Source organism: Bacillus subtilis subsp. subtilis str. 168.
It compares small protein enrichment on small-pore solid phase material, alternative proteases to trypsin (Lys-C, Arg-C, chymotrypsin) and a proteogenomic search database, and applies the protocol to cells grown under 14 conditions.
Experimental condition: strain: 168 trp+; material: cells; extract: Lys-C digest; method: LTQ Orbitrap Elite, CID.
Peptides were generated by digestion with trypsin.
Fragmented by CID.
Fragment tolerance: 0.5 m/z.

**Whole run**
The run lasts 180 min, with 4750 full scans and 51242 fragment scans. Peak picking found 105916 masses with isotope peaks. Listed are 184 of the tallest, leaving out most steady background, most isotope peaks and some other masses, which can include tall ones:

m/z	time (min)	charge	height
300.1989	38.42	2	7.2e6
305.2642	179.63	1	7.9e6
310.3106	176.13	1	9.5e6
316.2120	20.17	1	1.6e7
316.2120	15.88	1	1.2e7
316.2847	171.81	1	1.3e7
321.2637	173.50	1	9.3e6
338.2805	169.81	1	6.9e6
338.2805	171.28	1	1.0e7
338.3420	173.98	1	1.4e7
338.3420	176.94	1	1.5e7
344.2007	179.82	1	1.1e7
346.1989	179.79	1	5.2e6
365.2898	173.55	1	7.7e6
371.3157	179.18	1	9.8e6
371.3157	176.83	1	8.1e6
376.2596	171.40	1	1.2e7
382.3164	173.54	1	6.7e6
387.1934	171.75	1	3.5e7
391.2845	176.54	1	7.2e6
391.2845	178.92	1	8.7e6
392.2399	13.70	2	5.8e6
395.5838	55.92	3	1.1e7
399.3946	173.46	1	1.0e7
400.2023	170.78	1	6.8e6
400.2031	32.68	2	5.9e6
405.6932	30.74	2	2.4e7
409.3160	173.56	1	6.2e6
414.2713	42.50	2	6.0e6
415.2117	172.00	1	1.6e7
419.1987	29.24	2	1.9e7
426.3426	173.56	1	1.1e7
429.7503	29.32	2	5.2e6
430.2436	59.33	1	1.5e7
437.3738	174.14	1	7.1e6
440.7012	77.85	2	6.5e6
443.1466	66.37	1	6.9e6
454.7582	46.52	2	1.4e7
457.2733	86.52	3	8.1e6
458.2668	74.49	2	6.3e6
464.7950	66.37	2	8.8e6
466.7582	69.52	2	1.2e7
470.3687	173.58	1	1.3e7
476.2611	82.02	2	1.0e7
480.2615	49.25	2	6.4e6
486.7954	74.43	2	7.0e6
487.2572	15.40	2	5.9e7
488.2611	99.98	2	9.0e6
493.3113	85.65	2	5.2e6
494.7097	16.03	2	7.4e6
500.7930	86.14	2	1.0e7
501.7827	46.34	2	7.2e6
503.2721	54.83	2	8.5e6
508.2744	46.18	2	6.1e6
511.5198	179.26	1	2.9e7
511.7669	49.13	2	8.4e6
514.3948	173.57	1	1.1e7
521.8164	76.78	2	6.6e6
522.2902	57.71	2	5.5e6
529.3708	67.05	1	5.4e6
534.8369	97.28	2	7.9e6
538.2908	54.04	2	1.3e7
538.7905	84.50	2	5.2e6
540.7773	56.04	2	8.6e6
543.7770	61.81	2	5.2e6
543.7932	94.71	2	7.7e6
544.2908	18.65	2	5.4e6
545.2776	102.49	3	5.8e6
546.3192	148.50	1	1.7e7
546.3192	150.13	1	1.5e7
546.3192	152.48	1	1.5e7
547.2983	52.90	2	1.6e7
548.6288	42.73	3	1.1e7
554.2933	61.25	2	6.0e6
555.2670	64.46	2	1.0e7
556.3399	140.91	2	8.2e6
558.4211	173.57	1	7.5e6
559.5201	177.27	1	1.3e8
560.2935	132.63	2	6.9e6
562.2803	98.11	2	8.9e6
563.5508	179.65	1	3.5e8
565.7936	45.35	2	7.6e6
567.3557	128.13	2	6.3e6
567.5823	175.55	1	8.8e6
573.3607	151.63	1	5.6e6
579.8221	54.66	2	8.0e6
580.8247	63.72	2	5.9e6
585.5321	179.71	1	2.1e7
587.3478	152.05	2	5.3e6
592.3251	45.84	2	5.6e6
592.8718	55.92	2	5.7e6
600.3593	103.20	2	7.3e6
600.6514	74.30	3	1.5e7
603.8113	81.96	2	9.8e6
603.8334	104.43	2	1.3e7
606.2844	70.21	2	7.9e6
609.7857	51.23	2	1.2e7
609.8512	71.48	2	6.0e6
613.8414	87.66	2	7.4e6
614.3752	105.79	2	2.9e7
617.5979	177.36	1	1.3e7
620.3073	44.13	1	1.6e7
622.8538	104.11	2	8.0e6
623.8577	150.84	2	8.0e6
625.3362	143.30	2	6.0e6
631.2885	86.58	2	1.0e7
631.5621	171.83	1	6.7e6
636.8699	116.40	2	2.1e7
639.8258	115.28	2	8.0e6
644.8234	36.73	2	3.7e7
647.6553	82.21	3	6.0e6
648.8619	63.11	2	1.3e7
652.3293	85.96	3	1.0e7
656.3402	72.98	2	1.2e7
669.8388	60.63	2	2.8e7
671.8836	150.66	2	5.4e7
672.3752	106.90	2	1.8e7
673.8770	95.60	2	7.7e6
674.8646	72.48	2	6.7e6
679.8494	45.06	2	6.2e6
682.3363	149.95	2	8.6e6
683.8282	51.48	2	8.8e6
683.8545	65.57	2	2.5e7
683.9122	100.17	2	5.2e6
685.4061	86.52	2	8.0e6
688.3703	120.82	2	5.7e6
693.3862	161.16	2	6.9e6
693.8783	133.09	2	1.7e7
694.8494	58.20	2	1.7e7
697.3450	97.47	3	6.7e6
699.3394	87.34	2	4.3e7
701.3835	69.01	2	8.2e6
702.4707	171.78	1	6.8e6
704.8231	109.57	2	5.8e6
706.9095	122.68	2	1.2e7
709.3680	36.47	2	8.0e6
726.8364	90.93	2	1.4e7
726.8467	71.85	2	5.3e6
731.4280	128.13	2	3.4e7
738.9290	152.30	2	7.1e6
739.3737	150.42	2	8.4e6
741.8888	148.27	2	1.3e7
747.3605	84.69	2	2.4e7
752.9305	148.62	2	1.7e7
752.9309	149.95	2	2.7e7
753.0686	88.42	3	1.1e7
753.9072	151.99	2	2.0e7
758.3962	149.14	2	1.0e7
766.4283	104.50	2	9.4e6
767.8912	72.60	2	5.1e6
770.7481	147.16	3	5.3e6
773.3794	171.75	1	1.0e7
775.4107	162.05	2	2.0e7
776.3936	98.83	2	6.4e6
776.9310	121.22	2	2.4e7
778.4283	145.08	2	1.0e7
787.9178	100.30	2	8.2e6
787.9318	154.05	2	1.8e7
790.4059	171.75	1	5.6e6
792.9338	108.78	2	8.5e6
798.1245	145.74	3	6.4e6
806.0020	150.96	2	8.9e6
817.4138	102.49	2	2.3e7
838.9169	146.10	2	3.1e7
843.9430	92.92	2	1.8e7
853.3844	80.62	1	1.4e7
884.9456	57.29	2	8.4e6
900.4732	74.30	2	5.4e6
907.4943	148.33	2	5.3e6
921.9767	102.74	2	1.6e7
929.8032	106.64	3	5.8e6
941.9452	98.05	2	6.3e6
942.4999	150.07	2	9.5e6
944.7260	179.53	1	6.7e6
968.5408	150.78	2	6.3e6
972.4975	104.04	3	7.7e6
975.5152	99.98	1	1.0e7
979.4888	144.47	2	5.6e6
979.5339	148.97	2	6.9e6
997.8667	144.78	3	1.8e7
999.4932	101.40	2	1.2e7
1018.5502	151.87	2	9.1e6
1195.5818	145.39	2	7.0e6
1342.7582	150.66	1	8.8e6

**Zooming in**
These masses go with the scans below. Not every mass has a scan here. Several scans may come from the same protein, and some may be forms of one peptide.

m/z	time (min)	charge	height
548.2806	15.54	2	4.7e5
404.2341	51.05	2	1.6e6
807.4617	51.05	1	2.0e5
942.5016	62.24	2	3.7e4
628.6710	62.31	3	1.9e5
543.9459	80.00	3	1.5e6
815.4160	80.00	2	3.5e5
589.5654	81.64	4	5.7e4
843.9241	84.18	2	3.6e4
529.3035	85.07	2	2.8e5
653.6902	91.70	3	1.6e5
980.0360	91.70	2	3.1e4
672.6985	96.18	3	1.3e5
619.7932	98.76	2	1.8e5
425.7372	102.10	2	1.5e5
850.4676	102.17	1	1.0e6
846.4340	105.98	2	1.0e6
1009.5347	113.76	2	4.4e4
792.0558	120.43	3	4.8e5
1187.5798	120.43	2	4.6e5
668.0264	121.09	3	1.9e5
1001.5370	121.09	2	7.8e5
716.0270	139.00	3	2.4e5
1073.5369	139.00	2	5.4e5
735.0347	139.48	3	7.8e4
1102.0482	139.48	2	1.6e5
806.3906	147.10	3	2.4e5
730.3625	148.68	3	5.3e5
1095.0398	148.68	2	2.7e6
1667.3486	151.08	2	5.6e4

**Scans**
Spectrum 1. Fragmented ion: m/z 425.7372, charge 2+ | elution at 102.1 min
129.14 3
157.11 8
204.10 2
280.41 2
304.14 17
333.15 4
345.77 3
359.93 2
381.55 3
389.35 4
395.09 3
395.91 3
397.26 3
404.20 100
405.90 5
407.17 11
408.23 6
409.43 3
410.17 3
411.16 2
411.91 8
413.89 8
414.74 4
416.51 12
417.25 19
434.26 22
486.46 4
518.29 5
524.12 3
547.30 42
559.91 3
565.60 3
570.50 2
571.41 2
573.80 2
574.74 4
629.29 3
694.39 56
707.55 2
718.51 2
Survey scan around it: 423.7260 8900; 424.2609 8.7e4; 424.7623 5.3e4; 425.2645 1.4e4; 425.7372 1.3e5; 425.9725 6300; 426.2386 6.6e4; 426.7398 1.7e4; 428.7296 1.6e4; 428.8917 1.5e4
Top candidate: [Carbamyl]-LFITEGK
P(correct): 85%
Source protein: Ribokinase (rbsK, P36945)
Ions assigned:
- y2, 204.10
- y3, 333.15
- y4, 434.26
- y5, 547.30
- y6, 694.39
- b1, 157.11
- b2, 304.14
- b3, 417.25
- b4, 518.29
- b5-H2O, 629.29
- a3, 389.35
- p-H2O^2+, 416.51

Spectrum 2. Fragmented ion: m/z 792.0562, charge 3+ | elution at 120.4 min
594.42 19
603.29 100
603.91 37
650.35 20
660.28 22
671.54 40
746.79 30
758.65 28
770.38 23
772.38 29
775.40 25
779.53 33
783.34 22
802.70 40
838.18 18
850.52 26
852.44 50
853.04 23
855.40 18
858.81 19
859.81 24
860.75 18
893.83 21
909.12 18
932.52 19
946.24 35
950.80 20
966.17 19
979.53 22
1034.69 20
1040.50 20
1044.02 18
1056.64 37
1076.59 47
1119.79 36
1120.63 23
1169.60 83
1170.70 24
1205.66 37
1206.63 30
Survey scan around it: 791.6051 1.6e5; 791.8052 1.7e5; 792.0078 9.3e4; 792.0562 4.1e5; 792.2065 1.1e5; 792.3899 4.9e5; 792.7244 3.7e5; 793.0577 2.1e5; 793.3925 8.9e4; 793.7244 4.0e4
Top candidate: VDMVLIQQEIPEETVDEVC[Carbamidomethyl]K
P(correct): 90%
Source protein: Ribokinase (rbsK, P36945)
Ions assigned:
- y5, 650.35
- y7, 850.52
- y8, 979.53
- y10, 1205.66
- y10^2+, 603.29
- y14^2+, 852.44
- y15^2+, 909.12
- b6, 671.54
- b9, 1056.64
- b10, 1169.60
- b18^2+, 1034.69
- y10-H2O^2+, 594.42
- b10 13C, 1170.70
- y10 13C, 1206.63

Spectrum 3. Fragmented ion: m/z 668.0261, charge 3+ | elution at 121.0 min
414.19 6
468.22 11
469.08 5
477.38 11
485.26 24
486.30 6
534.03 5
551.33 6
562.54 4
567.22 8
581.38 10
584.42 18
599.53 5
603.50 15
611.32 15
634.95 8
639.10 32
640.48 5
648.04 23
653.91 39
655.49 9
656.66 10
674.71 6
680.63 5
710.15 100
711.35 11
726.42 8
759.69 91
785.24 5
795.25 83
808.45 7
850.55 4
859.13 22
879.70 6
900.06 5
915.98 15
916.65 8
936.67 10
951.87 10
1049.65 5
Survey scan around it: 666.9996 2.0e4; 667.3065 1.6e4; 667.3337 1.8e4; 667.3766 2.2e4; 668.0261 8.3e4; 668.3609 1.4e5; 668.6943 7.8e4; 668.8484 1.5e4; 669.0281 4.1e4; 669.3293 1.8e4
Top candidate: [Carbamyl]-GANQAVAAARLGAQVFMVGK
P(correct): 85%
Source protein: Ribokinase (rbsK, P36945)
Ions assigned:
- y5, 581.38
- y6, 680.63
- y7, 808.45
- y8, 879.70
- y9, 936.67
- y10, 1049.65
- y11^2+, 603.50
- y12^2+, 639.10
- y13^2+, 674.71
- y14^2+, 710.15
- y15^2+, 759.69
- y16^2+, 795.25
- y17^2+, 859.13
- y18^2+, 915.98
- y18^3+, 611.32
- y19^2+, 951.87
- y19^3+, 634.95
- b4, 414.19
- b5, 485.26
- b6, 584.42
- b7, 655.49
- b8, 726.42
- b10^2+, 477.38
- b11^2+, 534.03
- b12^2+, 562.54
- b16^2+, 785.24
- b18^2+, 900.06
- b6-NH3, 567.22
- b5-NH3 or b10-H2O^2+, 468.22
- b5 13C, 486.30

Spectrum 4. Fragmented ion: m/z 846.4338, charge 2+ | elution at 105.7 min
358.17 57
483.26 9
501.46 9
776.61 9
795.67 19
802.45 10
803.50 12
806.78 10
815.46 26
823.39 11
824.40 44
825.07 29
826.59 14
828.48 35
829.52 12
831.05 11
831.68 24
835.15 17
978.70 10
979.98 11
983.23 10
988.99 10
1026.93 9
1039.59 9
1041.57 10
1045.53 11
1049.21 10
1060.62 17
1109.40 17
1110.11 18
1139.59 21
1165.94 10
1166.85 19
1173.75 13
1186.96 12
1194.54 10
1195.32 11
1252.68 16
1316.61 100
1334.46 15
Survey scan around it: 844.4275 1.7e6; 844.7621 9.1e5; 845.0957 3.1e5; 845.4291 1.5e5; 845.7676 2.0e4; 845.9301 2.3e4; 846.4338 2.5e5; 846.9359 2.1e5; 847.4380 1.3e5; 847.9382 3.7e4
Top candidate: [Carbamyl]-AGETVLGTSFQTVPGGK
P(correct): 40%
Source protein: Ribokinase (rbsK, P36945), if the peptide is right
Ions assigned:
- y4, 358.17
- b5, 501.46
- y8-H2O, 815.46
- y11-H2O, 1060.62
- b5-H2O, 483.26
- b13-H2O, 1316.61

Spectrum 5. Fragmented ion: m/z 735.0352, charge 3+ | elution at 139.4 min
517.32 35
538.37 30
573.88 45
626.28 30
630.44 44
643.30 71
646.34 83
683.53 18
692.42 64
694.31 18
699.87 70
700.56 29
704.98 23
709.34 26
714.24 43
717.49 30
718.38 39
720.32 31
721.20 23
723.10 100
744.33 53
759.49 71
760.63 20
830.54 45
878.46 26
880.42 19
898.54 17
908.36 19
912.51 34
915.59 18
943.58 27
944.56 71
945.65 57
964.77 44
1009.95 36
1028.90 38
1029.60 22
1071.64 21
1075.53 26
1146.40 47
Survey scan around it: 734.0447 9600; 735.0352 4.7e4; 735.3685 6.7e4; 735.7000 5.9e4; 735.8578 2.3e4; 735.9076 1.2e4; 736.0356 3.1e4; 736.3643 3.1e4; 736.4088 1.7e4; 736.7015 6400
Top candidate: [Carbamidomethyl]-GANDDITPAYALNALEQIEK
P(correct): 60%
Source protein: Ribokinase (rbsK, P36945), if the peptide is right
Ions assigned:
- y4, 517.32
- y5, 646.34
- y6, 759.49
- y7, 830.54
- y8, 944.56
- y18^2+, 1009.95
- b6, 643.30
- b7, 744.33
- b9, 912.51
- b10, 1075.53
- b10^2+, 538.37
- b11^2+, 573.88
- b12^2+, 630.44
- b14^2+, 723.10
- b17^2+, 908.36
- b18^2+, 964.77
- b19^2+, 1028.90
- y17-H2O^2+, 943.58
- b6-NH3, 626.28
- y6 13C, 760.63

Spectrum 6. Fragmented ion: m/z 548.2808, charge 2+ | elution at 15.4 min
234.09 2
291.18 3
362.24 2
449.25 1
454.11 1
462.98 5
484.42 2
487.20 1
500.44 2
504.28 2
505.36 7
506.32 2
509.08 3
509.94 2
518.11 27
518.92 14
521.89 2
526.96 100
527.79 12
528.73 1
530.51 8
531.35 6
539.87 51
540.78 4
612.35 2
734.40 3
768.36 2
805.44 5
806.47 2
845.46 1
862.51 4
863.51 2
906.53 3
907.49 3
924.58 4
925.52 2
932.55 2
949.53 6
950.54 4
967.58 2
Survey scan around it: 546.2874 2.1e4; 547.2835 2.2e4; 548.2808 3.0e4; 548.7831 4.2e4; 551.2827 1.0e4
Top candidate: [Carbamyl]-QGVRYSAGSK
P(correct): 85%
Source protein: Ribokinase (rbsK, P36945)
Ions assigned:
- y3, 291.18
- y4, 362.24
- y6, 612.35
- y9, 924.58
- y9^2+, 462.98
- b4, 484.42
- b6, 734.40
- b7, 805.44
- b8, 862.51
- b9, 949.53
- y9-H2O, 906.53
- y9-NH3, 907.49
- b7 13C, 806.47
- b8 13C, 863.51
- y9 13C, 925.52
- b9 13C, 950.54

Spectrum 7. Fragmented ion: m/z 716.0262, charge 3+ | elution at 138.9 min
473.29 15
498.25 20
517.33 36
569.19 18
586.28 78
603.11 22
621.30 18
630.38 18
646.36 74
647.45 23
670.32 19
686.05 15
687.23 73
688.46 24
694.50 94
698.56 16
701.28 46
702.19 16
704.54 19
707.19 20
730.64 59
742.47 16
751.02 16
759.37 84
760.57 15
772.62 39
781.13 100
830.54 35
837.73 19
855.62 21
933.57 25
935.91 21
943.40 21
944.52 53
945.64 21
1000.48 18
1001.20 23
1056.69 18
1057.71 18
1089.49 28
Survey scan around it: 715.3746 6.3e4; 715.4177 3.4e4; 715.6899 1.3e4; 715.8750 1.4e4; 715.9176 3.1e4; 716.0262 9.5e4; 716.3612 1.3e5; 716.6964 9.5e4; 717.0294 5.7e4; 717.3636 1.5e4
Top candidate: GANDDITPAYALNALEQIEK
P(correct): 99%
Source protein: Ribokinase (rbsK, P36945)
Ions assigned:
- y4, 517.33
- y5, 646.36
- y6, 759.37
- y7, 830.54
- y8, 944.52
- y13^2+, 730.64
- y14^2+, 781.13
- y15^2+, 837.73
- b6, 586.28
- b7, 687.23
- b11, 1089.49
- b14^2+, 694.50
- b15^2+, 751.02
- b18^2+, 935.91
- b6-NH3, 569.19
- b7-NH3, 670.32
- y5 13C, 647.45
- y6 13C, 760.57
- y8 13C, 945.64

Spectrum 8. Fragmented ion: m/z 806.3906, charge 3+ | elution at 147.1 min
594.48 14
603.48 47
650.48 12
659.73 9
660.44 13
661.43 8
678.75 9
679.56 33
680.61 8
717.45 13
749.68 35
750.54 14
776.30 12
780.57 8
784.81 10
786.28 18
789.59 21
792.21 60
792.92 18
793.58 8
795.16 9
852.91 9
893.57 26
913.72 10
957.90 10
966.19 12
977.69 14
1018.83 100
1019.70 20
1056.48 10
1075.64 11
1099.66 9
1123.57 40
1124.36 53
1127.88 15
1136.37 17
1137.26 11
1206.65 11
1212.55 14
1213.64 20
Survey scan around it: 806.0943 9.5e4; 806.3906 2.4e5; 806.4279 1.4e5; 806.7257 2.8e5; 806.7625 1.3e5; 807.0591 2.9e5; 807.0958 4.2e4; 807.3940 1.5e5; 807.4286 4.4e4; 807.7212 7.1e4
Top candidate: unknown

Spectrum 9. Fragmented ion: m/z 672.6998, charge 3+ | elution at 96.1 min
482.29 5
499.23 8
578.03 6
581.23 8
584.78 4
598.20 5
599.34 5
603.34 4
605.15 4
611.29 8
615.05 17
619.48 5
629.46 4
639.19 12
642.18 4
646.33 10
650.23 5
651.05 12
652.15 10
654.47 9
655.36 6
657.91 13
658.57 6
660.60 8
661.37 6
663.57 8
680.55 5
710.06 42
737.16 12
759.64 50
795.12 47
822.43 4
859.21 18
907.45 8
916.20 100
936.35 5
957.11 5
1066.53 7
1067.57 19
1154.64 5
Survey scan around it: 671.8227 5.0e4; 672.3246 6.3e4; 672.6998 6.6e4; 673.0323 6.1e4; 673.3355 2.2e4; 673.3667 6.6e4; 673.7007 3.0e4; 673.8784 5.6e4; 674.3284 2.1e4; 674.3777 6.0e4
Compared with scan 3, this peptide measures about 14.02 Da heavier. Shared peaks include scan 3's y9, y11^2+, y12^2+, y14^2+, y15^2+, y16^2+, y17^2+ and y18^2+. Moved by the same mass: scan 3's b5 to 499.23, b6 to 598.20.
Top candidate: [Carbamidomethyl]-GANQAVAAARLGAQVFMVGK
P(correct): 55%
Source protein: Ribokinase (rbsK, P36945), if the peptide is right
Ions assigned:
- y5, 581.23
- y6, 680.55
- y9, 936.35
- y11^2+, 603.34
- y12^2+, 639.19
- y14^2+, 710.06
- y15^2+, 759.64
- y16^2+, 795.12
- y17^2+, 859.21
- y18^2+, 916.20
- b5, 499.23
- b6, 598.20
- b5-NH3, 482.29

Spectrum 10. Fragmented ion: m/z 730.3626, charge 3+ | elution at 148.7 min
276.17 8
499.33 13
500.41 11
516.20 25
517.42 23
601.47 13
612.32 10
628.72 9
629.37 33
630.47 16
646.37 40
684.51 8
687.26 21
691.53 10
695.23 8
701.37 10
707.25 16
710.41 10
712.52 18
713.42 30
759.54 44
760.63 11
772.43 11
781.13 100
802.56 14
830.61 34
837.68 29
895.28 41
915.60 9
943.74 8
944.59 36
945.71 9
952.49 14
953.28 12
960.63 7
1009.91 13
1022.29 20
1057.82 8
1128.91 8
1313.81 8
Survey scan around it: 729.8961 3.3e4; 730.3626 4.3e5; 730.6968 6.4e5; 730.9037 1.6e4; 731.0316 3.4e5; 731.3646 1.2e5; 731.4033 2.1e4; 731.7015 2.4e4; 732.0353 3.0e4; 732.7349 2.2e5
Compared with scan 7, the neutral mass is about 43.01 Da heavier. Shared peaks include that scan's y4, y6, y7, y8, y14^2+ and y15^2+. Shifted by that mass, divided by the ion's charge: scan 7's b6 to 629.37, b15^2+ to 772.43.
Top candidate: [Carbamyl]-GANDDITPAYALNALEQIEK
P(correct): 55%
Source protein: Ribokinase (rbsK, P36945), if the peptide is right
Ions assigned:
- y2, 276.17
- y4, 517.42
- y6, 759.54
- y7, 830.61
- y8, 944.59
- y9, 1057.82
- y10, 1128.91
- y14^2+, 781.13
- y15^2+, 837.68
- y16^2+, 895.28
- y17^2+, 952.49
- y18^2+, 1009.91
- b5, 516.20
- b6, 629.37
- b15^2+, 772.43
- b19^2+, 1022.29
- y17-H2O^2+, 943.74
- b6-NH3, 612.32
- b7-NH3, 713.42
- b5-NH3 or y4-H2O, 499.33
- y5 or y11^2+, 646.37
- b6 13C, 630.47
- y6 13C, 760.63
- y8 13C, 945.71

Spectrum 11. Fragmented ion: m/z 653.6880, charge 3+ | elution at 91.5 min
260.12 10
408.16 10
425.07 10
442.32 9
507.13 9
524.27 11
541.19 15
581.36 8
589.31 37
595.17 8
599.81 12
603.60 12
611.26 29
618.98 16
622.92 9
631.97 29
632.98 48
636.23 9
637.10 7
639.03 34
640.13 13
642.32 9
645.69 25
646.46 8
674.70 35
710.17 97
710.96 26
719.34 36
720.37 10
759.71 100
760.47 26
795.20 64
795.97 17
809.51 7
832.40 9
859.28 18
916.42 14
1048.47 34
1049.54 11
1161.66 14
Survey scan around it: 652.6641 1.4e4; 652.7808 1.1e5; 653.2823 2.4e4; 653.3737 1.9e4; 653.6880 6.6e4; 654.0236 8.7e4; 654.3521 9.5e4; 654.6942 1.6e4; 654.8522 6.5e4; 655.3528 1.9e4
Compared with scan 3, the neutral mass is about 43.01 Da lighter. The peaks in common include that scan's y12^2+, y13^2+, y14^2+, y15^2+, y16^2+, y17^2+, y18^2+ and y18^3+. Shifted by that mass: scan 3's b5 to 442.32, b6 to 541.19.
Top candidate: GANQAVAAARLGAQVFMVGK
P(correct): 90%
Source protein: Ribokinase (rbsK, P36945)
Ions assigned:
- y5, 581.36
- y11^2+, 603.60
- y12^2+, 639.03
- y13^2+, 674.70
- y14^2+, 710.17
- y15^2+, 759.71
- y16^2+, 795.20
- y17^2+, 859.28
- y18^2+, 916.42
- y18^3+, 611.26
- b5, 442.32
- b6, 541.19
- b5-NH3, 425.07
- b6-NH3, 524.27

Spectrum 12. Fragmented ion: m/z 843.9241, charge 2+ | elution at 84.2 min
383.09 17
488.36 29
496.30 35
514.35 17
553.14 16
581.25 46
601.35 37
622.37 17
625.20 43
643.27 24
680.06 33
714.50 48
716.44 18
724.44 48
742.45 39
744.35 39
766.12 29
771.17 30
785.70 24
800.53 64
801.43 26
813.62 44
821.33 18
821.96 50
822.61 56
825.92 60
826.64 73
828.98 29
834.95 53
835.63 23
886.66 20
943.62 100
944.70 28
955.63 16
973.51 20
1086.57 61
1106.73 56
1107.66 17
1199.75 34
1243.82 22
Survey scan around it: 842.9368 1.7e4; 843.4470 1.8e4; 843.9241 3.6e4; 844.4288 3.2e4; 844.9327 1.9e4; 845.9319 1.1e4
Top candidate: [Carbamidomethyl]-VGDDHYGTAILNNLK
P(correct): 70%
Source protein: Ribokinase (rbsK, P36945), if the peptide is right
Ions assigned:
- y4, 488.36
- y5, 601.35
- y6, 714.50
- y7, 785.70
- y8, 886.66
- y9, 943.62
- y10, 1106.73
- y11, 1243.82
- y11^2+, 622.37
- y12^2+, 680.06
- y14^2+, 766.12
- b5, 581.25
- b6, 744.35
- b9, 973.51
- b10, 1086.57
- b11, 1199.75
- b14^2+, 771.17
- a6, 716.44
- p-H2O^2+, 834.95
- y9 13C, 944.70
- y10 13C, 1107.66

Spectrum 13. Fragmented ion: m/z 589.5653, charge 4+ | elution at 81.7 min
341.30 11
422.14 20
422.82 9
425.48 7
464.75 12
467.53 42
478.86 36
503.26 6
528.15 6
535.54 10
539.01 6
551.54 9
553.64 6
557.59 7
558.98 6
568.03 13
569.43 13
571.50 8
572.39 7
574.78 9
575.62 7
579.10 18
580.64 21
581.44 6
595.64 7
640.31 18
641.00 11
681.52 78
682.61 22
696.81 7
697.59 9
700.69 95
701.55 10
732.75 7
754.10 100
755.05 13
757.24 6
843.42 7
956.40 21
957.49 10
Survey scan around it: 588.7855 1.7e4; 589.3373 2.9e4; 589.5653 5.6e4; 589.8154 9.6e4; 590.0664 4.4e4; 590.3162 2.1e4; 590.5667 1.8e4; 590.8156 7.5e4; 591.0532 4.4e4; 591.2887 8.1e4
Top candidate: unknown

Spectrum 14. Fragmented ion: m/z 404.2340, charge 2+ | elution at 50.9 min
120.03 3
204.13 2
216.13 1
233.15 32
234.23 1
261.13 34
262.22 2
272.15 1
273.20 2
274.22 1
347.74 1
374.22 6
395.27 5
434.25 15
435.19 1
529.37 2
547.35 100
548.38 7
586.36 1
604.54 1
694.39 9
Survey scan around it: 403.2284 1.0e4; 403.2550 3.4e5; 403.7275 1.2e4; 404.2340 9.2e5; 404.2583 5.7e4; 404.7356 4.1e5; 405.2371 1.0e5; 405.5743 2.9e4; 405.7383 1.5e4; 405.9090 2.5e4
Relative to scan 1, this peptide measures about 43.01 Da lighter. Recurring here: scan 1's y2, y4, y5 and y6. Shifted by that mass: scan 1's b2 to 261.13, b3 to 374.22.
Top candidate: LFITEGK
P(correct): 98%
Source protein: Ribokinase (rbsK, P36945)
Ions assigned:
- y2, 204.13
- y4, 434.25
- y5, 547.35
- y6, 694.39
- b2, 261.13
- b3, 374.22
- b5-H2O, 586.36
- a2, 233.15
- p-H2O^2+, 395.27
- Imm-F, 120.03
- y4 13C, 435.19
- y5 13C, 548.38

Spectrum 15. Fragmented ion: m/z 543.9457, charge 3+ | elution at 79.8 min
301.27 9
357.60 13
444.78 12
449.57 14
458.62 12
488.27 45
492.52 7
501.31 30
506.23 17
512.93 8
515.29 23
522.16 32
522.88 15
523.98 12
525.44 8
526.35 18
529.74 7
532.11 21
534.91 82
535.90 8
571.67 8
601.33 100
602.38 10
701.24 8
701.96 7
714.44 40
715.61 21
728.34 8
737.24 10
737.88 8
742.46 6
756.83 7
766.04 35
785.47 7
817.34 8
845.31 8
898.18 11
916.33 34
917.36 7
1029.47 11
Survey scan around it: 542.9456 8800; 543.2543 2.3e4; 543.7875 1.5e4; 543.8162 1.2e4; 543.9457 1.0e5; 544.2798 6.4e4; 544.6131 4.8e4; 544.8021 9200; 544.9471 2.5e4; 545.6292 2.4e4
Top candidate: VGDDHYGTAILNNLK
P(correct): 99%
Source protein: Ribokinase (rbsK, P36945)
Ions assigned:
- y4, 488.27
- y5, 601.33
- y5^2+, 301.27
- y6, 714.44
- y7, 785.47
- y13^2+, 737.24
- y14^2+, 766.04
- b8, 845.31
- b9, 916.33
- b9^2+, 458.62
- b10, 1029.47
- b10^2+, 515.29
- b11^2+, 571.67
- b14^2+, 742.46
- y13-H2O^2+, 728.34
- y14-H2O^2+, 756.83
- b9-H2O^2+, 449.57
- b10-H2O^2+ or b5-H2O, 506.23
- y5 13C, 602.38
- y6 13C, 715.61
- b9 13C, 917.36

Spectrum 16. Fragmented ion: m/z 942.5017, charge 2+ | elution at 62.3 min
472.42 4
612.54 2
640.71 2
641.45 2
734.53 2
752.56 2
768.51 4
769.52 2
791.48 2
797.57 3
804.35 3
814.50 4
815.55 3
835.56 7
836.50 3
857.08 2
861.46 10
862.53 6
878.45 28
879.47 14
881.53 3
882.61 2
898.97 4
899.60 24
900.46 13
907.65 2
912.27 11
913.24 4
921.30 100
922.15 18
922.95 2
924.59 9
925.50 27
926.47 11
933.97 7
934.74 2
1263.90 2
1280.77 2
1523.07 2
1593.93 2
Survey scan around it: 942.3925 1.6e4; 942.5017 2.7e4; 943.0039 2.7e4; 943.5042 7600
Top candidate: LFITEGK[Carbamyl]QGVRYSAGSK
P(correct): 20%
Lower-ranked matches: [Carbamyl]-LFITEGKQGVRYSAGSK (20%)
Source protein: Ribokinase (rbsK, P36945), if the peptide is right
Ions assigned, assuming the first:
- y7, 768.51
- y9, 924.59
- y12, 1280.77
- b14, 1593.93
- b14^2+, 797.57
- b7-H2O, 814.50
- a7, 804.35
- y7 13C, 769.52

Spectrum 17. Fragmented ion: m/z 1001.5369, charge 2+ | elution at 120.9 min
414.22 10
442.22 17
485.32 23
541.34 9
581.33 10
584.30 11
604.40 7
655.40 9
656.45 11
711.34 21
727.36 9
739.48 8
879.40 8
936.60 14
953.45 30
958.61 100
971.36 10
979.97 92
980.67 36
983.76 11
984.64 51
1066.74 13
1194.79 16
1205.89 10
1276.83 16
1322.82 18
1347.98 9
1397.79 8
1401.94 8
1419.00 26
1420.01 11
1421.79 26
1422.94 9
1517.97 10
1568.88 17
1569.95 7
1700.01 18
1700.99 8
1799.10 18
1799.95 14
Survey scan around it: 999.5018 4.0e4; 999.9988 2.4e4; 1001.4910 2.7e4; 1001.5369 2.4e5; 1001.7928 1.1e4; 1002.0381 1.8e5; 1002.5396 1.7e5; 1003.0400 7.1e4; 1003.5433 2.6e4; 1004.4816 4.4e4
The same neutral mass as scan 3, at another charge and at about the same time. Shared peaks include scan 3's b4, b5, b6, b7, y5, y8 and y9.
Top candidate: [Carbamyl]-GANQAVAAARLGAQVFMVGK
P(correct): 80%
Source protein: Ribokinase (rbsK, P36945), if the peptide is right
Ions assigned:
- y5, 581.33
- y8, 879.40
- y9, 936.60
- y11, 1205.89
- y12, 1276.83
- y13, 1347.98
- y14, 1419.00
- y15, 1517.97
- b4, 414.22
- b5, 485.32
- b6, 584.30
- b7, 655.40
- b10, 953.45
- b11, 1066.74
- b13, 1194.79
- b14, 1322.82
- b15, 1421.79
- b16, 1568.88
- b17, 1700.01
- b18, 1799.10
- y14-NH3, 1401.94
- y14 13C, 1420.01
- b15 13C, 1422.94
- b16 13C, 1569.95
- b17 13C, 1700.99
- b18 13C, 1799.95

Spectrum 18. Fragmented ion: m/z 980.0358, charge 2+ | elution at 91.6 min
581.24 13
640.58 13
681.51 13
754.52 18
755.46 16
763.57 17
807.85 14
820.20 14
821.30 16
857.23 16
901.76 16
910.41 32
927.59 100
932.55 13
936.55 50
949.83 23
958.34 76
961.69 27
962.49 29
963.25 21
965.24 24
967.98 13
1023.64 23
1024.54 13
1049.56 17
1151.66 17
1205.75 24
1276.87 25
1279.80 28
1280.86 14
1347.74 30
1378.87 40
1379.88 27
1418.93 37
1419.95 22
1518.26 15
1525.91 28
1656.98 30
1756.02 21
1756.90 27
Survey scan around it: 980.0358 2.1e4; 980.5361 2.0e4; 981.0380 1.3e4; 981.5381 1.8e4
Against scan 3, this peptide measures about 43.00 Da lighter. Recurring here: scan 3's y5, y9 and y10. Moved by the same mass, divided by the ion's charge: that scan's b16^2+ to 763.57.
Top candidate: GANQAVAAARLGAQVFMVGK
P(correct): 99%
Source protein: Ribokinase (rbsK, P36945)
Ions assigned:
- y5, 581.24
- y9, 936.55
- y10, 1049.56
- y11, 1205.75
- y12, 1276.87
- y13, 1347.74
- y14, 1418.93
- b9, 754.52
- b10, 910.41
- b11, 1023.64
- b13, 1151.66
- b14, 1279.80
- b14^2+, 640.58
- b15, 1378.87
- b16, 1525.91
- b16^2+, 763.57
- b17, 1656.98
- b18, 1756.02
- b11 13C, 1024.54
- b14 13C, 1280.86
- b15 13C, 1379.88
- y14 13C, 1419.95
- b18 13C, 1756.90

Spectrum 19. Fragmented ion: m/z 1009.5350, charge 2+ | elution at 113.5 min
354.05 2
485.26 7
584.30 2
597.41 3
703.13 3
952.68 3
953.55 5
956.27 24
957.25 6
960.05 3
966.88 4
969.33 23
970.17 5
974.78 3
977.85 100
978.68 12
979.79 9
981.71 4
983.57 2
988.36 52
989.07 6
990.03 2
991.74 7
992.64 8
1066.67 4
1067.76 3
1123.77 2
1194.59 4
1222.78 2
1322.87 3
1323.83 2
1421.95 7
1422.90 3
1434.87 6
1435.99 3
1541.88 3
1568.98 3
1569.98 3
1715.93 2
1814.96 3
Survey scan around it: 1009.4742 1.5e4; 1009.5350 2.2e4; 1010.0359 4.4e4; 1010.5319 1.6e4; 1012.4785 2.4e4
Top candidate: [Carbamyl]-GANQAVAAARLGAQVFM[Oxidation]VGK
P(correct): 30%
Source protein: Ribokinase (rbsK, P36945), if the peptide is right
Ions assigned:
- y5, 597.41
- y9, 952.68
- y14, 1434.87
- b5, 485.26
- b6, 584.30
- b10, 953.55
- b11, 1066.67
- b12, 1123.77
- b13, 1194.59
- b14, 1322.87
- b15, 1421.95
- b16, 1568.98
- b17, 1715.93
- b18, 1814.96
- b11 13C, 1067.76
- b14 13C, 1323.83
- b15 13C, 1422.90
- y14 13C, 1435.99
- b16 13C, 1569.98

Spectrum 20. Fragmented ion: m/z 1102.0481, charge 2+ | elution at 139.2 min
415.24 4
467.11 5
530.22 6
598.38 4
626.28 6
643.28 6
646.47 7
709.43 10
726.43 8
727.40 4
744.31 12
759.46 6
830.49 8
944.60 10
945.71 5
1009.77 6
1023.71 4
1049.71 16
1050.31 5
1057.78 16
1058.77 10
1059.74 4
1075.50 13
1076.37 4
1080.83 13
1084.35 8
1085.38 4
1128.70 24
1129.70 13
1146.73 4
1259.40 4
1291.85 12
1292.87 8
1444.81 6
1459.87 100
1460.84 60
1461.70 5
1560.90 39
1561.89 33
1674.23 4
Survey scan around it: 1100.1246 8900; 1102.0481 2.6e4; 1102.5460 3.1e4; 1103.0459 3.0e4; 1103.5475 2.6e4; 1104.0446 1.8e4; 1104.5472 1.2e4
Against scan 7, this peptide measures about 57.02 Da heavier. Recurring here: that scan's y6, y7 and y8. Moved by the same mass: scan 7's b6 to 643.28, b7 to 744.31, b11 to 1146.73.
Top candidate: [Carbamidomethyl]-GANDDITPAYALNALEQIEK
P(correct): 65%
Source protein: Ribokinase (rbsK, P36945), if the peptide is right
Ions assigned:
- y6, 759.46
- y7, 830.49
- y8, 944.60
- y9, 1057.78
- y10, 1128.70
- y11, 1291.85
- y13, 1459.87
- y14, 1560.90
- y18^2+, 1009.77
- b4, 415.24
- b5, 530.22
- b6, 643.28
- b7, 744.31
- b10, 1075.50
- b11, 1146.73
- b14, 1444.81
- b6-NH3, 626.28
- b7-H2O, 726.43
- y8 13C, 945.71
- y9 13C, 1058.77
- b10 13C, 1076.37
- y10 13C, 1129.70
- y11 13C, 1292.87
- y13 13C, 1460.84
- y14 13C, 1561.89

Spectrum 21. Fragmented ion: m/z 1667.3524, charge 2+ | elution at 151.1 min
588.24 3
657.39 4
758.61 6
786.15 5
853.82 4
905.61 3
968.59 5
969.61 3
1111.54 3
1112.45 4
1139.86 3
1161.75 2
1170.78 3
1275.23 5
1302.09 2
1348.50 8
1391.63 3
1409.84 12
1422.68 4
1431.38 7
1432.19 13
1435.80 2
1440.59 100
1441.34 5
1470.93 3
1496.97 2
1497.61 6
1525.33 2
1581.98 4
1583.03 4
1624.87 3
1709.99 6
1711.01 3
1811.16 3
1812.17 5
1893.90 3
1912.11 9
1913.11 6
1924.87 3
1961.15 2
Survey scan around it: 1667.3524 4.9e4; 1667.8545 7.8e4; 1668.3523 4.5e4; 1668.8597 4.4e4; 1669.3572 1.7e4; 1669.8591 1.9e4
Top candidate: EVLIPSFPVEPVDTTGAGDTFNAAFAVALAEGK
P(correct): 90%
Source protein: Ribokinase (rbsK, P36945)
Ions assigned:
- y6, 588.24
- y9, 905.61
- y12, 1161.75
- y14, 1409.84
- y16, 1581.98
- y18, 1709.99
- y19, 1811.16
- y20, 1912.11
- y27^2+, 1348.50
- y29^2+, 1440.59
- y30^2+, 1496.97
- b10, 1111.54
- b13, 1422.68
- b15, 1624.87
- b19, 1924.87
- y20-H2O, 1893.90
- y29-H2O^2+, 1431.38
- y16 13C, 1583.03
- y18 13C, 1711.01
- y20 13C, 1913.11

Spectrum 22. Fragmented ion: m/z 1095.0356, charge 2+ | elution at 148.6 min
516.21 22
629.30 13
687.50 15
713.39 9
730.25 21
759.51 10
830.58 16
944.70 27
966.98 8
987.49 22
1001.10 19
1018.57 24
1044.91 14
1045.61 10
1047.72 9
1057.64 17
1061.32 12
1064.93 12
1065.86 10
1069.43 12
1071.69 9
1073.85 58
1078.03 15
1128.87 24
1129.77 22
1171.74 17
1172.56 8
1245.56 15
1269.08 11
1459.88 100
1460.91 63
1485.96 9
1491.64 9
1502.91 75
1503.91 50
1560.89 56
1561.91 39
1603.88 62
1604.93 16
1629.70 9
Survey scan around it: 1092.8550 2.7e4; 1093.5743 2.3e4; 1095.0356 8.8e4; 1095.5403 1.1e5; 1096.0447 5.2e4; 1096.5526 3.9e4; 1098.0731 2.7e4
Top candidate: [Carbamyl]-GANDDITPAYALNALEQIEK
P(correct): 35%
Source protein: Ribokinase (rbsK, P36945), if the peptide is right
Ions assigned:
- y6, 759.51
- y7, 830.58
- y8, 944.70
- y9, 1057.64
- y10, 1128.87
- y13, 1459.88
- y14, 1560.89
- b5, 516.21
- b6, 629.30
- b7, 730.25
- b10, 1061.32
- b12, 1245.56
- b7-NH3, 713.39
- y13 13C, 1460.91
- y14 13C, 1561.91

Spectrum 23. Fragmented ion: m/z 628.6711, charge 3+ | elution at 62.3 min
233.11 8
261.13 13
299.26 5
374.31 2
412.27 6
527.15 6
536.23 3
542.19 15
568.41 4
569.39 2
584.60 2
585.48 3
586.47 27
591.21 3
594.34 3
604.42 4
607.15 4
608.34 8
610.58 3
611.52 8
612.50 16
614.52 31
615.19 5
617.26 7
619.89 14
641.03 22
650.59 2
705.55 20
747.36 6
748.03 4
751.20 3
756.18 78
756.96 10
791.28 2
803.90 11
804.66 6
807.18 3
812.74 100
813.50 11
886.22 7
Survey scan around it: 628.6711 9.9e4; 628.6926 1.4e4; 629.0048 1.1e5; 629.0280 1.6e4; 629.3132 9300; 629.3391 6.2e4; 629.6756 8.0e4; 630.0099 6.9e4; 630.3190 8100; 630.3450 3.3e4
Top candidate: LFITEGK[Carbamyl]QGVRYSAGSK
P(correct): 25%
Lower-ranked matches: LFITEGKQGVRYSAGSK[Carbamyl] (5%)
Source protein: Ribokinase (rbsK, P36945), if the peptide is right
Ions assigned, assuming the first:
- y12^2+, 641.03
- y13^2+, 705.55
- y14^2+, 756.18
- y15^2+, 812.74
- y15^3+, 542.19
- y16^2+, 886.22
- b2, 261.13
- b3, 374.31
- b5, 604.42
- y6-H2O, 594.34
- b5-H2O, 586.47
- a2, 233.11
- y11^2+ or y6, 612.50
- y15-NH3^2+ or y15-H2O^2+, 803.90

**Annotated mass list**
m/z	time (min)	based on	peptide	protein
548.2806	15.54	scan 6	[Carbamyl]-QGVRYSAGSK	rbsK
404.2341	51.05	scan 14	LFITEGK	rbsK
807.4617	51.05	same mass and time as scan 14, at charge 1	LFITEGK	rbsK
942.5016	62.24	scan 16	LFITEGK[Carbamyl]QGVRYSAGSK (only a guess)	rbsK, if the peptide is right
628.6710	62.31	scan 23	LFITEGK[Carbamyl]QGVRYSAGSK (only a guess)	rbsK, if the peptide is right
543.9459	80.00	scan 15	VGDDHYGTAILNNLK	rbsK
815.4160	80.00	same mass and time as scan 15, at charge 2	VGDDHYGTAILNNLK	rbsK
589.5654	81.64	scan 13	unlabelled	-
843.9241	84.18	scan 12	[Carbamidomethyl]-VGDDHYGTAILNNLK (uncertain)	rbsK, if the peptide is right
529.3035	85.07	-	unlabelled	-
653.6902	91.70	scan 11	GANQAVAAARLGAQVFMVGK	rbsK
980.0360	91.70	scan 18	GANQAVAAARLGAQVFMVGK	rbsK
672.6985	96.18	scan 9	[Carbamidomethyl]-GANQAVAAARLGAQVFMVGK (uncertain)	rbsK, if the peptide is right
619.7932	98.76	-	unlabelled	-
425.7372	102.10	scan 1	[Carbamyl]-LFITEGK	rbsK
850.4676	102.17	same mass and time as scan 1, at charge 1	[Carbamyl]-LFITEGK	rbsK
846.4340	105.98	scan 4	[Carbamyl]-AGETVLGTSFQTVPGGK (only a guess)	rbsK, if the peptide is right
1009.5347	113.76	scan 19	[Carbamyl]-GANQAVAAARLGAQVFM[Oxidation]VGK (only a guess)	rbsK, if the peptide is right
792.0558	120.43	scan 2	VDMVLIQQEIPEETVDEVC[Carbamidomethyl]K	rbsK
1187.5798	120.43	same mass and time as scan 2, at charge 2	VDMVLIQQEIPEETVDEVC[Carbamidomethyl]K	rbsK
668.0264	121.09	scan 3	[Carbamyl]-GANQAVAAARLGAQVFMVGK	rbsK
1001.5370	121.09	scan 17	[Carbamyl]-GANQAVAAARLGAQVFMVGK (uncertain)	rbsK, if the peptide is right
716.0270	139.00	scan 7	GANDDITPAYALNALEQIEK	rbsK
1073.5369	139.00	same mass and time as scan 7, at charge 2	GANDDITPAYALNALEQIEK	rbsK
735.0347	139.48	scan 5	[Carbamidomethyl]-GANDDITPAYALNALEQIEK (uncertain)	rbsK, if the peptide is right
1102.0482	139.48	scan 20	[Carbamidomethyl]-GANDDITPAYALNALEQIEK (uncertain)	rbsK, if the peptide is right
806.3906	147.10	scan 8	unlabelled	-
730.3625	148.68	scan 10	[Carbamyl]-GANDDITPAYALNALEQIEK (uncertain)	rbsK, if the peptide is right
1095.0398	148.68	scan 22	[Carbamyl]-GANDDITPAYALNALEQIEK (only a guess)	rbsK, if the peptide is right
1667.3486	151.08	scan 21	EVLIPSFPVEPVDTTGAGDTFNAAFAVALAEGK	rbsK

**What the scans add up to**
- Scans 1, 2, 3, 6, 7, 11, 14, 15, 18 and 21: 7 peptides of Ribokinase (rbsK, P36945). These scans cover residues 41-75, 111-150 and 207-256 of its 293 residues. Scans 4, 5, 9, 10, 12, 16, 17, 19, 20, 22 and 23 may belong here too.